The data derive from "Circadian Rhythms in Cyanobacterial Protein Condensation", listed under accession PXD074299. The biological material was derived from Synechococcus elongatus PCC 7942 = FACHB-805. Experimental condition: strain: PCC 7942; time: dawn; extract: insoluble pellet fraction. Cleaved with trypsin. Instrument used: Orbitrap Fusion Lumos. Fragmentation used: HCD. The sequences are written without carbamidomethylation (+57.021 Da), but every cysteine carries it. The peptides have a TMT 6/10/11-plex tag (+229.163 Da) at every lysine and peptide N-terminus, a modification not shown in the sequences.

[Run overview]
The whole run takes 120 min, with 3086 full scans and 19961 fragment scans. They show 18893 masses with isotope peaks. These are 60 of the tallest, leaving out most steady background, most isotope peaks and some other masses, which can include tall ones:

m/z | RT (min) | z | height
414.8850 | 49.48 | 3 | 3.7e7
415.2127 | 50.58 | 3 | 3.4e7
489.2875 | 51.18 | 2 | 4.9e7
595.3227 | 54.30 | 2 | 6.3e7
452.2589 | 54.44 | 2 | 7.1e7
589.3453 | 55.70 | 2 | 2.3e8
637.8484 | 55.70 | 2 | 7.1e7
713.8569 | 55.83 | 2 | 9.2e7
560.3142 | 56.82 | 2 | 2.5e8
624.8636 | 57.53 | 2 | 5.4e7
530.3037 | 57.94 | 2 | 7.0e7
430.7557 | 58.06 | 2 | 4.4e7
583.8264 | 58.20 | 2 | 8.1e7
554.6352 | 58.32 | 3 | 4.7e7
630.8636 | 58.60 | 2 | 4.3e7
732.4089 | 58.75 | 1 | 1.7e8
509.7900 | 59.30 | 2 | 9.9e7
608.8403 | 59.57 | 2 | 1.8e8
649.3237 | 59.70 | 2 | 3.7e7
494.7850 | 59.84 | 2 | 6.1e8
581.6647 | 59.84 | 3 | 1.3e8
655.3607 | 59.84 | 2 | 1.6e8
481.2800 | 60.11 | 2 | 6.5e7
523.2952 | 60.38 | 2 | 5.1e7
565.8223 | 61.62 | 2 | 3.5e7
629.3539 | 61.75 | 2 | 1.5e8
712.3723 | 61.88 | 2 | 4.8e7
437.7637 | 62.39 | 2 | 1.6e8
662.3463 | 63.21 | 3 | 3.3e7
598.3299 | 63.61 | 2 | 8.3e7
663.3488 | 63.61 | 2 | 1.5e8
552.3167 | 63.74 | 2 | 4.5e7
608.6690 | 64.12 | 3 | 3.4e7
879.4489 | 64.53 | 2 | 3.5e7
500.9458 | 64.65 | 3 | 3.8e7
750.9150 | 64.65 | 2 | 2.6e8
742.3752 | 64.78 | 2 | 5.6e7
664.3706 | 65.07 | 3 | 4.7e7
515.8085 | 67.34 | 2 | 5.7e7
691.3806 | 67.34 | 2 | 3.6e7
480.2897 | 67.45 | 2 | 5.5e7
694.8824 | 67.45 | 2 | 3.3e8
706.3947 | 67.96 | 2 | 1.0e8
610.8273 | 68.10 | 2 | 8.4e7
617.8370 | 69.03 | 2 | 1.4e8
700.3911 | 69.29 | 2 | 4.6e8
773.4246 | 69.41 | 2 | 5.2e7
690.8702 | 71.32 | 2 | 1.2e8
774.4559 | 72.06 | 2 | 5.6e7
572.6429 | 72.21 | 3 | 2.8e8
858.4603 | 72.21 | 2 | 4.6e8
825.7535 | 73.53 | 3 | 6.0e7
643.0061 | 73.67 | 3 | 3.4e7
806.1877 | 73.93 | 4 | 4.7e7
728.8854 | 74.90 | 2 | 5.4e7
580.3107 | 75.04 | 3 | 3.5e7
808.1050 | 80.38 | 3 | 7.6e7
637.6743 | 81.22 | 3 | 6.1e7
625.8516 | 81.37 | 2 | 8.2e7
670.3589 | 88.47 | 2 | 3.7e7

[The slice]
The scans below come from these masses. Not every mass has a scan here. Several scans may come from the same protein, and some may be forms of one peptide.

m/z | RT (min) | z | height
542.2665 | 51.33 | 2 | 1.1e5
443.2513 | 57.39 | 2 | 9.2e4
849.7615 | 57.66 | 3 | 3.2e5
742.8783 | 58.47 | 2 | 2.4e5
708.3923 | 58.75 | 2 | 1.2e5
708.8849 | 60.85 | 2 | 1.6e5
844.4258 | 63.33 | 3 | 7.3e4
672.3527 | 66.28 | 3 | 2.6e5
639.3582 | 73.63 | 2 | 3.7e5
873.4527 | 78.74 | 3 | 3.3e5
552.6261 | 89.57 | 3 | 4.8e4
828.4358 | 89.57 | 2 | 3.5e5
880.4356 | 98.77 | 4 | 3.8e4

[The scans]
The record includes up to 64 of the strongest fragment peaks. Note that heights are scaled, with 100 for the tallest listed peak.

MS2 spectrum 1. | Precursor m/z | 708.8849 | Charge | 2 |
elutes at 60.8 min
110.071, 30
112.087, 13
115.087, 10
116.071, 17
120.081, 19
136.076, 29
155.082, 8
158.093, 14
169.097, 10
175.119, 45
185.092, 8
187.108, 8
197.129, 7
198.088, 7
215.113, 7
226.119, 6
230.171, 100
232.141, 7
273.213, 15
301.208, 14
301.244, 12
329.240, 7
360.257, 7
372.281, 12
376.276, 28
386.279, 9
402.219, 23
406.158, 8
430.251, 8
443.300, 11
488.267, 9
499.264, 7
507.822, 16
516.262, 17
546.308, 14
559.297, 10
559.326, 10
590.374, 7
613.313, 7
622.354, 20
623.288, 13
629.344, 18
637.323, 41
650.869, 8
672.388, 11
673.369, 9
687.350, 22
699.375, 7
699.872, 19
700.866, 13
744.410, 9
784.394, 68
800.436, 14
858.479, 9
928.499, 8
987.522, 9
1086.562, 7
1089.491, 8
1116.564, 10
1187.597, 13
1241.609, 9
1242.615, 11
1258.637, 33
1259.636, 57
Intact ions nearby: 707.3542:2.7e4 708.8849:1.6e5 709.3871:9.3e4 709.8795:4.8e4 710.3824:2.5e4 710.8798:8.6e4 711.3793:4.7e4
Fragment assignments:
| m/z | ion |
|---|---|
| 112.087 | immonium R-NH3 |
| 158.093 | y1-NH3 |
| 175.119 | y1 |
| 215.113 | y2-NH3 |
| 230.171 | whole tag |
| 232.141 | y2 |
| 273.213 | a1 |
| 301.208 | b1 |
| 430.251 | b2 |
| 559.297 | b3 |
| 687.350 | b4 |
| 800.436 | b5 |
| 858.479 | y8 |
| 928.499 | b6 |
| 987.522 | y9 |
| 1086.562 | b8 |
| 1116.564 | y10 |
First choice: AQ(deam)EQLQSAVGR
Match confidence: 99%
Source protein: Membrane-associated 30 kD protein-like (Synpcc7942_0794, Q31Q43)

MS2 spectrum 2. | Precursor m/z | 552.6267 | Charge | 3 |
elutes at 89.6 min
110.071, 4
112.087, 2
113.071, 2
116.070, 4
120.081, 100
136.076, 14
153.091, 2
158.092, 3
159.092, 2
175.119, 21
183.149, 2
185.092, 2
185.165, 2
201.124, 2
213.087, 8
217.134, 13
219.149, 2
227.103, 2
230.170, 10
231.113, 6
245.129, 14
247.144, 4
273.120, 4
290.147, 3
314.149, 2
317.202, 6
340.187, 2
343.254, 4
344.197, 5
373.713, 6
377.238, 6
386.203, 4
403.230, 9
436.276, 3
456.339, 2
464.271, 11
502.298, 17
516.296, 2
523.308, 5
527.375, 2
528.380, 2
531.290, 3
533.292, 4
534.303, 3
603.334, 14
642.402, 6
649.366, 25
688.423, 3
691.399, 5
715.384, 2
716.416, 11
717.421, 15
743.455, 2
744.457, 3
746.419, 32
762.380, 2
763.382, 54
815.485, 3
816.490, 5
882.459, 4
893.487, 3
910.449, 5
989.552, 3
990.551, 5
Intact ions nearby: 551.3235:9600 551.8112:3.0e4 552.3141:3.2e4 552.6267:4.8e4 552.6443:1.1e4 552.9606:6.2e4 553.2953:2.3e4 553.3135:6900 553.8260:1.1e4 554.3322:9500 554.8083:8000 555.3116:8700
Fragment assignments:
| m/z | ion |
|---|---|
| 112.087 | immonium R-NH3 |
| 120.081 | immonium F |
| 158.092 | y1-NH3 |
| 175.119 | y1 |
| 185.092 | internal SP |
| 213.087 | internal PD |
| 217.134 | internal FP-CO |
| 219.149 | internal FV-CO |
| 230.170 | whole tag |
| 245.129 | internal FP |
| 247.144 | internal FV |
| 273.120 | y2-NH3 |
| 290.147 | y2 |
| 317.202 | b1 |
| 344.197 | internal PFV |
| 373.713 | y6(2+) |
| 386.203 | y3-NH3 |
| 403.230 | y3 |
| 436.276 | a2 |
| 464.271 | b2 |
| 502.298 | y4 |
| 523.308 | a3 |
| 533.292 | b3-H2O |
| 649.366 | y5 |
| 746.419 | y6 |
| 763.382 | b5 |
| 882.459 | a6 |
| 893.487 | y7 |
| 910.449 | b6 |
First choice: SFSPDFPFVLDR
Match confidence: 99%
Source protein: Processing protease (Synpcc7942_0375, Q31RB2)

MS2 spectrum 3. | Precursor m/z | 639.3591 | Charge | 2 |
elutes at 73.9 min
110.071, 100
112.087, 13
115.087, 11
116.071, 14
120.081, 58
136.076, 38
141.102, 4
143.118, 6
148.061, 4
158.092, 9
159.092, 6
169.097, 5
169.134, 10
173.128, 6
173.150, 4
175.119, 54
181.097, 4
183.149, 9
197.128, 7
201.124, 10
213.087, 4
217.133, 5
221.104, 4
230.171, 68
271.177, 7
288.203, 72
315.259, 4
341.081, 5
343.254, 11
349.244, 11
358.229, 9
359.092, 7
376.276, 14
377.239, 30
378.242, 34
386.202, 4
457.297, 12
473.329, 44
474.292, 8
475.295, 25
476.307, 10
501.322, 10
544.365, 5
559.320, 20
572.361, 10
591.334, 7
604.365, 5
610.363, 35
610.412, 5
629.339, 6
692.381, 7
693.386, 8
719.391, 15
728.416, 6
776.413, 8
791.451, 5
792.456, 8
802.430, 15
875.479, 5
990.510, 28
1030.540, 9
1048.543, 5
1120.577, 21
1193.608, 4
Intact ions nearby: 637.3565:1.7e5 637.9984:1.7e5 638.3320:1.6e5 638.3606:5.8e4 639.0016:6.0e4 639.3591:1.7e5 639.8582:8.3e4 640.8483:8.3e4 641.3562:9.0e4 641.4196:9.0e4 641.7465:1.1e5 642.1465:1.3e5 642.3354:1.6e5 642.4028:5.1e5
Fragment assignments:
| m/z | ion |
|---|---|
| 112.087 | immonium R-NH3 |
| 120.081 | immonium F |
| 158.092 | y1-NH3 |
| 175.119 | y1 |
| 230.171 | whole tag |
| 271.177 | y2-NH3 |
| 288.203 | y2 |
| 358.229 | b2 |
| 386.202 | y3-NH3 |
| 457.297 | b3 |
| 559.320 | y5 |
| 604.365 | b4 |
| 719.391 | b5 |
| 776.413 | b6 |
| 875.479 | b7 |
| 990.510 | b8 |
First choice: GAVFN(deam)GVDLR
Match confidence: 99%
Source protein: Uncharacterized protein SEM0007 (SEM0007, Q8GJN2)

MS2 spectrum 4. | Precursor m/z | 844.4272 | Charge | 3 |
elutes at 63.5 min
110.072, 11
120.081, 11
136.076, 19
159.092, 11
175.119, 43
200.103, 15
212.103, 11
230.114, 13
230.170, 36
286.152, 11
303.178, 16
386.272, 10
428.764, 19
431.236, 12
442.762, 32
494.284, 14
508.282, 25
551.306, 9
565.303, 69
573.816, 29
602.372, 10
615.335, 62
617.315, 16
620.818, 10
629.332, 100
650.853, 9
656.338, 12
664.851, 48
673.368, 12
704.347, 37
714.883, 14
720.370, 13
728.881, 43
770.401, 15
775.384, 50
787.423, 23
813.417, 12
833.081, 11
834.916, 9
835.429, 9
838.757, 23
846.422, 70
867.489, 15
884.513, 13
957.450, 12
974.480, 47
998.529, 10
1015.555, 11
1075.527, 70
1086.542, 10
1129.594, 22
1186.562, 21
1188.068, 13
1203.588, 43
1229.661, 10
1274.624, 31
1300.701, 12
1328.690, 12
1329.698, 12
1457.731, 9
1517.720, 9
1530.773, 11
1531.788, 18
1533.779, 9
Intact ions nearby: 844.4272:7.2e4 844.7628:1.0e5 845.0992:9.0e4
Fragment assignments:
| m/z | ion |
|---|---|
| 159.092 | immonium W |
| 175.119 | y1 |
| 200.103 | internal QA |
| 212.103 | internal QT-H2O |
| 230.114 | internal QT |
| 230.170 | whole tag |
| 286.152 | y2-NH3 |
| 303.178 | y2 |
| 386.272 | b1 |
| 431.236 | y3 |
| 442.762 | b5(2+) |
| 508.282 | b6(2+) |
| 565.303 | b7(2+) |
| 617.315 | y4 |
| 620.818 | b8-NH3(2+) |
| 629.332 | b8(2+) |
| 656.338 | b9-NH3(2+) |
| 664.851 | b9(2+) |
| 704.347 | y5 |
| 720.370 | b10-NH3(2+) |
| 728.881 | b10(2+) |
| 770.401 | b11-H2O(2+) |
| 775.384 | y6 |
| 834.916 | b12-NH3(2+) |
| 835.429 | b12-NH3(2+) iso1 |
| 838.757 | prec-NH3(3+) |
| 846.422 | y7 |
| 867.489 | b5-NH3 |
| 884.513 | b5 |
| 957.450 | y8-NH3 |
| 974.480 | y8 |
| 998.529 | b6-NH3 |
| 1015.555 | b6 |
| 1075.527 | y9 |
| 1129.594 | b7 |
| 1186.562 | y10-NH3 |
| 1203.588 | y10 |
| 1274.624 | y11 |
| 1300.701 | a9 |
| 1328.690 | b9 |
| 1329.698 | b9 iso1 |
First choice: RIEQQMNQAQTQAASWQQR
Match confidence: 99%
Source protein: Membrane-associated 30 kD protein-like (Synpcc7942_0794, Q31Q43)

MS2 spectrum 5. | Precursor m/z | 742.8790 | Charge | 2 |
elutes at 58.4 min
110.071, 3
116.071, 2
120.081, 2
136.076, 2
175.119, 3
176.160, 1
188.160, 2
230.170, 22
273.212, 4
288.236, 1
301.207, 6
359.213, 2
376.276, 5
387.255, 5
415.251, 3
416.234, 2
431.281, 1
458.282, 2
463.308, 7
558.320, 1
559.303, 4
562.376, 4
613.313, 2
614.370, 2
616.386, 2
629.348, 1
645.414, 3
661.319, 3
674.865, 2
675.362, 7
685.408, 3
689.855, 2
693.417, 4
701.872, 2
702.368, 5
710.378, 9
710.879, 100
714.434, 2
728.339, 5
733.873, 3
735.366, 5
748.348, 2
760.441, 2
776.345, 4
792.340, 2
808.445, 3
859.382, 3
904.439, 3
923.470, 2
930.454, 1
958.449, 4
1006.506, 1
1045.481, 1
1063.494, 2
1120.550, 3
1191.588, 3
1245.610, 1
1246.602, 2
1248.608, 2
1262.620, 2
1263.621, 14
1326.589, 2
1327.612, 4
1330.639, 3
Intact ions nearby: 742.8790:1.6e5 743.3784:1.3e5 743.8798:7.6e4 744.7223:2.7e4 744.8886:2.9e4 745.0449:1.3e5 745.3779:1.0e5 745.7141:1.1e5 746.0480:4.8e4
Fragment assignments:
| m/z | ion |
|---|---|
| 230.170 | whole tag |
| 273.212 | a1 |
| 301.207 | b1 |
| 376.276 | y1 |
| 387.255 | a2 |
| 415.251 | b2 |
| 463.308 | y2 |
| 562.376 | y3 |
| 613.313 | b4-CH4SO |
| 693.417 | y4 |
| 710.879 | prec-CH4SO(2+) |
| 728.339 | b5-CH4SO |
| 733.873 | prec-H2O(2+) |
| 792.340 | b5 |
| 808.445 | y5 |
| 859.382 | b6-CH4SO |
| 923.470 | y6 |
| 958.449 | b7-CH4SO |
| 1006.506 | y7-CH4SO |
| 1045.481 | b8-CH4SO |
| 1120.550 | y8-CH4SO |
First choice: ANM(ox)N(deam)DMVSK
Match confidence: 90%
Alternative assignments: AN(deam)M(ox)NDMVSK (5%)
Source protein: Membrane-associated 30 kD protein-like (Synpcc7942_0794, Q31Q43)

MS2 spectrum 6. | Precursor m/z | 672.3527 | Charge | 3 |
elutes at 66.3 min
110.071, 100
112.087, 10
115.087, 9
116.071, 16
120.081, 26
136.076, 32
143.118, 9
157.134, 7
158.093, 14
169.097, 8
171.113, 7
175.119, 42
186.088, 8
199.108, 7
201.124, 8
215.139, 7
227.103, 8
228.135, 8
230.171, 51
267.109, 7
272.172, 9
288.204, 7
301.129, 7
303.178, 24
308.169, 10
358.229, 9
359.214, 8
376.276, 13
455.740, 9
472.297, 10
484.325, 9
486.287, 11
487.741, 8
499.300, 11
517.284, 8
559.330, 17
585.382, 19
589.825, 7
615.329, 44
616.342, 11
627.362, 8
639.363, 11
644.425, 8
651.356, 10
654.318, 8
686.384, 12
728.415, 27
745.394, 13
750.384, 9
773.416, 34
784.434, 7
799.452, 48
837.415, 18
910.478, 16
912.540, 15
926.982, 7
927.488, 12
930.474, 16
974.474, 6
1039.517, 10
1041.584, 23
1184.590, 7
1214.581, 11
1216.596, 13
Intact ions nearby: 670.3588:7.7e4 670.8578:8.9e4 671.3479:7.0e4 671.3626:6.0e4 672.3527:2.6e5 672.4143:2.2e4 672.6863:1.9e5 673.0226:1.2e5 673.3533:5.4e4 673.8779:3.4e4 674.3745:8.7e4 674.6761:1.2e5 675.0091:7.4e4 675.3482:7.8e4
Fragment assignments:
| m/z | ion |
|---|---|
| 110.071 | immonium H |
| 112.087 | immonium R-NH3 |
| 158.093 | y1-NH3 |
| 175.119 | y1 |
| 230.171 | whole tag |
| 267.109 | internal EH |
| 288.204 | y2 |
| 358.229 | b1 |
| 455.740 | y8-CH4SO(2+) |
| 484.325 | y4-CH4SO |
| 486.287 | b2 |
| 487.741 | y8(2+) |
| 589.825 | b8(2+) |
| 615.329 | b3 |
| 616.342 | b3 iso1 |
| 686.384 | y6-CH4SO |
| 728.415 | b4 |
| 750.384 | y6 |
| 773.416 | y7-CH4SO |
| 799.452 | b5 |
| 837.415 | y7 |
| 910.478 | y8-CH4SO |
| 912.540 | b6 |
| 974.474 | y8 |
| 1039.517 | y9-CH4SO |
| 1041.584 | b7 |
| 1216.596 | y10 |
First choice: QQELALEHSSDLM(ox)IR
Match confidence: 99%
Source protein: Diguanylate cyclase/phosphodiesterase (Synpcc7942_0816, Q31Q21)

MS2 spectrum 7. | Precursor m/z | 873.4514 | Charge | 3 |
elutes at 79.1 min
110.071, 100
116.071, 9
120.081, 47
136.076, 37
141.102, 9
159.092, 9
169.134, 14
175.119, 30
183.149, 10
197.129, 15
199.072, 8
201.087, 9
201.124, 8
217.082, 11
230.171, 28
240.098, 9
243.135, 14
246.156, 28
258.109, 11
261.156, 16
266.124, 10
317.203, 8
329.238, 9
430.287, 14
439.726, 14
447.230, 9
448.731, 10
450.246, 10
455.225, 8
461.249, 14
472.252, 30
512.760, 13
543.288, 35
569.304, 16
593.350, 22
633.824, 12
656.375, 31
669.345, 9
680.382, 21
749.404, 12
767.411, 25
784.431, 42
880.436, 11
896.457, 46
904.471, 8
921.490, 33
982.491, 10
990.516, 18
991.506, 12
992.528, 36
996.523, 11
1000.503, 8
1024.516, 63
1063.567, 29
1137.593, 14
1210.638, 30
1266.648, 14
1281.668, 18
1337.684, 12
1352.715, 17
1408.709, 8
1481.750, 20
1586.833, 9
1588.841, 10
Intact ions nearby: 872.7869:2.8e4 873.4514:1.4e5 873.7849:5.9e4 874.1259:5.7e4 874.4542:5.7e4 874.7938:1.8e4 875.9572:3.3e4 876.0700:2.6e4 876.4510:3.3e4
Fragment assignments:
| m/z | ion |
|---|---|
| 110.071 | immonium H |
| 120.081 | immonium F |
| 136.076 | immonium Y |
| 175.119 | y1 |
| 199.072 | internal SE-H2O |
| 201.087 | internal EA |
| 217.082 | internal SE |
| 230.171 | whole tag |
| 240.098 | internal EQ-H2O |
| 243.135 | internal IE |
| 246.156 | y2 |
| 258.109 | internal EQ |
| 266.124 | internal HQ |
| 317.203 | b1 |
| 430.287 | b2 |
| 450.246 | internal AHQI |
| 455.225 | y4-NH3 |
| 461.249 | y8(2+) |
| 472.252 | y4 |
| 543.288 | y5 |
| 593.350 | b3 |
| 656.375 | y6 |
| 680.382 | b4 |
| 749.404 | b5-H2O |
| 767.411 | b5 |
| 784.431 | y7 |
| 896.457 | b6 |
| 904.471 | y8-NH3 |
| 921.490 | y8 |
| 992.528 | y9 |
| 996.523 | a7 |
| 1024.516 | b7 |
| 1063.567 | y10 |
| 1137.593 | b8 |
| 1210.638 | y11 |
| 1266.648 | b9 |
| 1281.668 | y12 |
| 1337.684 | b10 |
| 1352.715 | y13 |
| 1408.709 | b11 |
| 1481.750 | y14 |
First choice: SLYSSEQIEAAFAAHQIAPEAR
Match confidence: 99%
Source protein: Ribosomal RNA small subunit methyltransferase A (rsmA, Q31RH6)

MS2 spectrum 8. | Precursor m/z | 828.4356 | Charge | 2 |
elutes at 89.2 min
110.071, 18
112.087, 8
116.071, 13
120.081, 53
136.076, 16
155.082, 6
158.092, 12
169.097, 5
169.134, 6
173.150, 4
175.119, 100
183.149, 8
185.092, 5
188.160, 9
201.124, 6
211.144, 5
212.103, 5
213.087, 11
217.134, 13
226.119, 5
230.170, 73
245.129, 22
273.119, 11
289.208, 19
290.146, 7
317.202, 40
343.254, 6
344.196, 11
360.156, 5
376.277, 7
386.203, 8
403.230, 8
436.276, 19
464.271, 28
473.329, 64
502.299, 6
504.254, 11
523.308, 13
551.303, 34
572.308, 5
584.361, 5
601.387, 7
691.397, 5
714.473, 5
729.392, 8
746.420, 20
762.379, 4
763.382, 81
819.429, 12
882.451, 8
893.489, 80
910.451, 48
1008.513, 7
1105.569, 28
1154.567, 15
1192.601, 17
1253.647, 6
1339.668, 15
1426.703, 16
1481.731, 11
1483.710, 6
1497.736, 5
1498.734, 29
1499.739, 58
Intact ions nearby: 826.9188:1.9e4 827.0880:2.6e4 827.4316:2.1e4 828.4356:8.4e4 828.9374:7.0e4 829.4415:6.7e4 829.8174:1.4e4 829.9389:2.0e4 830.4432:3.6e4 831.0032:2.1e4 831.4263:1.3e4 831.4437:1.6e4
The same neutral mass as scan 2, at another charge and at about the same time. Recurring here: that scan's b5, b6, y1, y2, y3, y4, y6 and y7.
Fragment assignments:
| m/z | ion |
|---|---|
| 112.087 | immonium R-NH3 |
| 120.081 | immonium F |
| 158.092 | y1-NH3 |
| 175.119 | y1 |
| 185.092 | internal SP |
| 213.087 | internal PD |
| 217.134 | internal FP-CO |
| 230.170 | whole tag |
| 245.129 | internal FP |
| 273.119 | y2-NH3 |
| 289.208 | a1 |
| 290.146 | y2 |
| 317.202 | b1 |
| 344.196 | internal PFV |
| 360.156 | internal PDF |
| 386.203 | y3-NH3 |
| 403.230 | y3 |
| 436.276 | a2 |
| 464.271 | b2 |
| 502.299 | y4 |
| 523.308 | a3 |
| 551.303 | b3 |
| 572.308 | internal PFVLD |
| 729.392 | y6-NH3 |
| 746.420 | y6 |
| 763.382 | b5 |
| 819.429 | prec-H2O(2+) |
| 882.451 | a6 |
| 893.489 | y7 |
| 910.451 | b6 |
| 1008.513 | y8 |
| 1105.569 | y9 |
| 1154.567 | b8 |
| 1192.601 | y10 |
| 1253.647 | b9 |
| 1339.668 | y11 |
First choice: SFSPDFPFVLDR
Match confidence: 99%
Source protein: Processing protease (Synpcc7942_0375, Q31RB2)

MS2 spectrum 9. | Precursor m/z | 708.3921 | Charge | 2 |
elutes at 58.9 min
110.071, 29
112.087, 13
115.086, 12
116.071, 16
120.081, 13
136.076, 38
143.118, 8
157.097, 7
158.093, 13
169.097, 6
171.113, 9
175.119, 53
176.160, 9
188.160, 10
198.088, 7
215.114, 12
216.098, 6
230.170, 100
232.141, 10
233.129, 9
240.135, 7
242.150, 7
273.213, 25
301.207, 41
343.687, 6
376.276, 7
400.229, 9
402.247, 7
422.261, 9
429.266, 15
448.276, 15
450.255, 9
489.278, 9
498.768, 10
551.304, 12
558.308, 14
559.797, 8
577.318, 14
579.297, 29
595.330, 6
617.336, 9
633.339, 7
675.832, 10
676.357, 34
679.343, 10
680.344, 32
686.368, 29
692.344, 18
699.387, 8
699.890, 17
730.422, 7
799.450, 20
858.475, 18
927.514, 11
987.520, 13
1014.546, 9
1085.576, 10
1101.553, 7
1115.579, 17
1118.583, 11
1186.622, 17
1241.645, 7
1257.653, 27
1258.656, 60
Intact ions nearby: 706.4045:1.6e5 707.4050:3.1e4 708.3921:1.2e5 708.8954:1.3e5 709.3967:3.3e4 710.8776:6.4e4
Compared with scan 1, this peptide measures about 0.99 Da lighter. Shared peaks include that scan's b1, y1, y2, y8 and y9. Shifted by that mass: that scan's b2 to 429.266, b3 to 558.308, b4 to 686.368, b5 to 799.450, b6 to 927.514.
Fragment assignments:
| m/z | ion |
|---|---|
| 112.087 | immonium R-NH3 |
| 158.093 | y1-NH3 |
| 175.119 | y1 |
| 215.114 | y2-NH3 |
| 230.170 | whole tag |
| 232.141 | y2 |
| 273.213 | a1 |
| 301.207 | b1 |
| 402.247 | y4 |
| 429.266 | b2 |
| 489.278 | y5 |
| 558.308 | b3 |
| 617.336 | y6 |
| 686.368 | b4 |
| 699.387 | prec-H2O(2+) |
| 730.422 | y7 |
| 799.450 | b5 |
| 858.475 | y8 |
| 927.514 | b6 |
| 987.520 | y9 |
| 1014.546 | b7 |
| 1085.576 | b8 |
| 1115.579 | y10 |
First choice: AQEQLQSAVGR
Match confidence: 99%
Source protein: Membrane-associated 30 kD protein-like (Synpcc7942_0794, Q31Q43)

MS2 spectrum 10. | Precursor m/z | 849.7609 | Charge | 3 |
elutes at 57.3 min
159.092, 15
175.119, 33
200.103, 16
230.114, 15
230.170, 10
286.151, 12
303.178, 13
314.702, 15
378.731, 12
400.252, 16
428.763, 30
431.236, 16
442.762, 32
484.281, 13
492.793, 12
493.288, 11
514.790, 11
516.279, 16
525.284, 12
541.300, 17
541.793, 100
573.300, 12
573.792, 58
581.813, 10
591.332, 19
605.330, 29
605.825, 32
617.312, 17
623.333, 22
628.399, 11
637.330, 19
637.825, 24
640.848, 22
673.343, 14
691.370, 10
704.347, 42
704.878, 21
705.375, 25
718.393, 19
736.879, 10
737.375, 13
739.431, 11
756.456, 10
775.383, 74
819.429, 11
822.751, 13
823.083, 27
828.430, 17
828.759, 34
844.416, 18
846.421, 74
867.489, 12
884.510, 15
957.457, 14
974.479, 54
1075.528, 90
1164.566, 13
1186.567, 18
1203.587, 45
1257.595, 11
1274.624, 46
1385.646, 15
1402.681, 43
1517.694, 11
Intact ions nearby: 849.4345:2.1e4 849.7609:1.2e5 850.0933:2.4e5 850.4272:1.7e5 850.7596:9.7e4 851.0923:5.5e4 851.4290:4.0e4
Against scan 4, this peptide measures about 16.00 Da heavier. Shared peaks include scan 4's y4, y5, y6, y7, y8, y9, y10 and y11. Shifted by that mass, divided by the ion's charge: scan 4's b6(2+) to 516.279, b7(2+) to 573.300, b8(2+) to 637.330, b10(2+) to 736.879.
Fragment assignments:
| m/z | ion |
|---|---|
| 159.092 | immonium W |
| 175.119 | y1 |
| 200.103 | internal QA |
| 230.114 | internal QT |
| 230.170 | whole tag |
| 286.151 | y2-NH3 |
| 303.178 | y2 |
| 314.702 | b3(2+) |
| 378.731 | b4(2+) |
| 431.236 | y3 |
| 442.762 | b5(2+) |
| 516.279 | b6(2+) |
| 573.300 | b7(2+) |
| 617.312 | y4 |
| 628.399 | b3 |
| 637.330 | b8(2+) |
| 637.825 | b8(2+) iso1 |
| 704.347 | y5 |
| 736.879 | b10(2+) |
| 737.375 | b10(2+) iso1 |
| 739.431 | b4-NH3 |
| 756.456 | b4 |
| 775.383 | y6 |
| 828.430 | prec-CH4SO(3+) |
| 828.759 | prec-CH4SO(3+) iso1 |
| 846.421 | y7 |
| 867.489 | b5-NH3 |
| 884.510 | b5 |
| 957.457 | y8-NH3 |
| 974.479 | y8 |
| 1075.528 | y9 |
| 1186.567 | y10-NH3 |
| 1203.587 | y10 |
| 1257.595 | y11-NH3 |
| 1274.624 | y11 |
| 1385.646 | y12-NH3 |
| 1402.681 | y12 |
First choice: RIEQQM(ox)NQAQTQAASWQQR
Match confidence: 99%
Source protein: Membrane-associated 30 kD protein-like (Synpcc7942_0794, Q31Q43)

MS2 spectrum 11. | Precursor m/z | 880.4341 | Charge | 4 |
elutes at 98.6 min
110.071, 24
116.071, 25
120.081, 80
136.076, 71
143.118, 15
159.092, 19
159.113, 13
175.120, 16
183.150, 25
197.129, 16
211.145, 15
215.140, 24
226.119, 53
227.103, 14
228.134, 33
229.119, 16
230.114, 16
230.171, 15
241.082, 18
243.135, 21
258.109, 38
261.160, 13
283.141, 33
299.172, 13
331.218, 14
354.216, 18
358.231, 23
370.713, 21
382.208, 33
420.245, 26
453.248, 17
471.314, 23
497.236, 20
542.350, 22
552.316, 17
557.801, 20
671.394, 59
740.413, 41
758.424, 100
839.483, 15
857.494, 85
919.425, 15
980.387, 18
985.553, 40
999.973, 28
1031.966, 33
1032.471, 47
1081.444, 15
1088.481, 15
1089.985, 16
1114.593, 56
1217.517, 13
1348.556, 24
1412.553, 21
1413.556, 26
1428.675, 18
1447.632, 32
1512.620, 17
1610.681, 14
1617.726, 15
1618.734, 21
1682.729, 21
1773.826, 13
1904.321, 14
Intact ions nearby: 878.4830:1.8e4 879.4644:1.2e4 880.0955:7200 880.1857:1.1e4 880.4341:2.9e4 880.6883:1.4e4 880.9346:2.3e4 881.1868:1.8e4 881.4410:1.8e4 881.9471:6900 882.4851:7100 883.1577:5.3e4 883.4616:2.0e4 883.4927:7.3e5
Fragment assignments: none
First choice: not identified
Part of the spectrum fits: QIAESVQEILDPQGVAVVMEATHMCM(ox)VMR (4+), giving y1 175.120, b2 471.314, b3 542.350, b4 671.394, b5 758.424, b6 857.494, y7 980.387, b7 985.553, y8 1081.444, b8 1114.593, y11 1412.553, y13 1610.681

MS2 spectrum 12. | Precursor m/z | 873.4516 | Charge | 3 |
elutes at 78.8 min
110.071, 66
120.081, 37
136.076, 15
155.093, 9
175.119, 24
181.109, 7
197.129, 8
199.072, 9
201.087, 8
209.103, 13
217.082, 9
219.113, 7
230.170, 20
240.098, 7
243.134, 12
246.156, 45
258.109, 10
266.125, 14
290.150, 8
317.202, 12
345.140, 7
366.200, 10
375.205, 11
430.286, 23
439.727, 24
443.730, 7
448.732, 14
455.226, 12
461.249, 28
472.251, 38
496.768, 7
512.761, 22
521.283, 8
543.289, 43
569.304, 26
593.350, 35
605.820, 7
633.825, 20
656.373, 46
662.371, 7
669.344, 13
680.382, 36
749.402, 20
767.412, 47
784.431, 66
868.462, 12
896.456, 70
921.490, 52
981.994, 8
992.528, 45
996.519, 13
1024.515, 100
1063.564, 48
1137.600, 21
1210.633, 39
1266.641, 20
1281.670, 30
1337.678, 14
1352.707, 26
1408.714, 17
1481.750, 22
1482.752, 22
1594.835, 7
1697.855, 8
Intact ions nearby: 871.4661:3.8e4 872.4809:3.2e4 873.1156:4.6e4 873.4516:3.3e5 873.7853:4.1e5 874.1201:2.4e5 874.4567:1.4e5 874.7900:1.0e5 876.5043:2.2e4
The same precursor as scan 7 and at about the same time. Shared peaks include scan 7's y8, y8(2+), y9, y10, y11, y12, y13 and y14.
Fragment assignments:
| m/z | ion |
|---|---|
| 110.071 | immonium H |
| 120.081 | immonium F |
| 136.076 | immonium Y |
| 175.119 | y1 |
| 181.109 | internal AH-CO |
| 199.072 | internal SE-H2O |
| 201.087 | internal EA |
| 209.103 | internal AH |
| 217.082 | internal SE |
| 219.113 | internal AF |
| 230.170 | whole tag |
| 240.098 | internal EQ-H2O |
| 243.134 | internal IE |
| 246.156 | y2 |
| 258.109 | internal EQ |
| 266.125 | internal HQ |
| 290.150 | internal AAF |
| 317.202 | b1 |
| 345.140 | internal SEQ |
| 430.286 | b2 |
| 455.226 | y4-NH3 |
| 461.249 | y8(2+) |
| 472.251 | y4 |
| 496.768 | y9(2+) |
| 543.289 | y5 |
| 593.350 | b3 |
| 605.820 | y11(2+) |
| 656.373 | y6 |
| 662.371 | b4-H2O |
| 680.382 | b4 |
| 749.402 | b5-H2O |
| 767.412 | b5 |
| 784.431 | y7 |
| 868.462 | a6 |
| 896.456 | b6 |
| 921.490 | y8 |
| 981.994 | b16(2+) |
| 992.528 | y9 |
| 996.519 | a7 |
| 1024.515 | b7 |
| 1063.564 | y10 |
| 1137.600 | b8 |
| 1210.633 | y11 |
| 1266.641 | b9 |
| 1281.670 | y12 |
| 1337.678 | b10 |
| 1352.707 | y13 |
| 1408.714 | b11 |
| 1481.750 | y14 |
| 1482.752 | y14 iso1 |
| 1594.835 | y15 |
| 1697.855 | b14 |
First choice: SLYSSEQIEAAFAAHQIAPEAR
Match confidence: 99%
Source protein: Ribosomal RNA small subunit methyltransferase A (rsmA, Q31RH6)

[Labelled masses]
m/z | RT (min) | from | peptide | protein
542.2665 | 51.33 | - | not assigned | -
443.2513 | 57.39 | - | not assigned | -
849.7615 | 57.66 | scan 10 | RIEQQM(ox)NQAQTQAASWQQR | Membrane-associated 30 kD protein-like (Q31Q43)
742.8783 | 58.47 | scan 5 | ANM(ox)N(deam)DMVSK (site uncertain) | Membrane-associated 30 kD protein-like (Q31Q43)
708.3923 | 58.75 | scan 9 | AQEQLQSAVGR | Membrane-associated 30 kD protein-like (Q31Q43)
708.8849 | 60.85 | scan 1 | AQ(deam)EQLQSAVGR | Membrane-associated 30 kD protein-like (Q31Q43)
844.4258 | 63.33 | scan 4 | RIEQQMNQAQTQAASWQQR | Membrane-associated 30 kD protein-like (Q31Q43)
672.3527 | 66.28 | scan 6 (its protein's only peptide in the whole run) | QQELALEHSSDLM(ox)IR | Diguanylate cyclase/phosphodiesterase (Q31Q21) (rests on one peptide)
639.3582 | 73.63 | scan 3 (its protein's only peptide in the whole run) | GAVFN(deam)GVDLR | Uncharacterized protein SEM0007 (Q8GJN2) (rests on one peptide)
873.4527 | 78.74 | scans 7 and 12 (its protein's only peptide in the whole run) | SLYSSEQIEAAFAAHQIAPEAR | rsmA (rests on one peptide)
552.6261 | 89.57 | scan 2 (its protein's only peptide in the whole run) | SFSPDFPFVLDR | Processing protease (Q31RB2) (rests on one peptide)
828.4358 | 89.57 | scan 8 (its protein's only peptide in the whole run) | SFSPDFPFVLDR | Processing protease (Q31RB2) (rests on one peptide)
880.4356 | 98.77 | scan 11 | not assigned | -

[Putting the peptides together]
- Scans 1, 4, 5, 9 and 10: 3 peptides of Membrane-associated 30 kD protein-like (Synpcc7942_0794, Q31Q43). These scans cover residues 13-21, 56-74 and 148-158 of its 257 residues.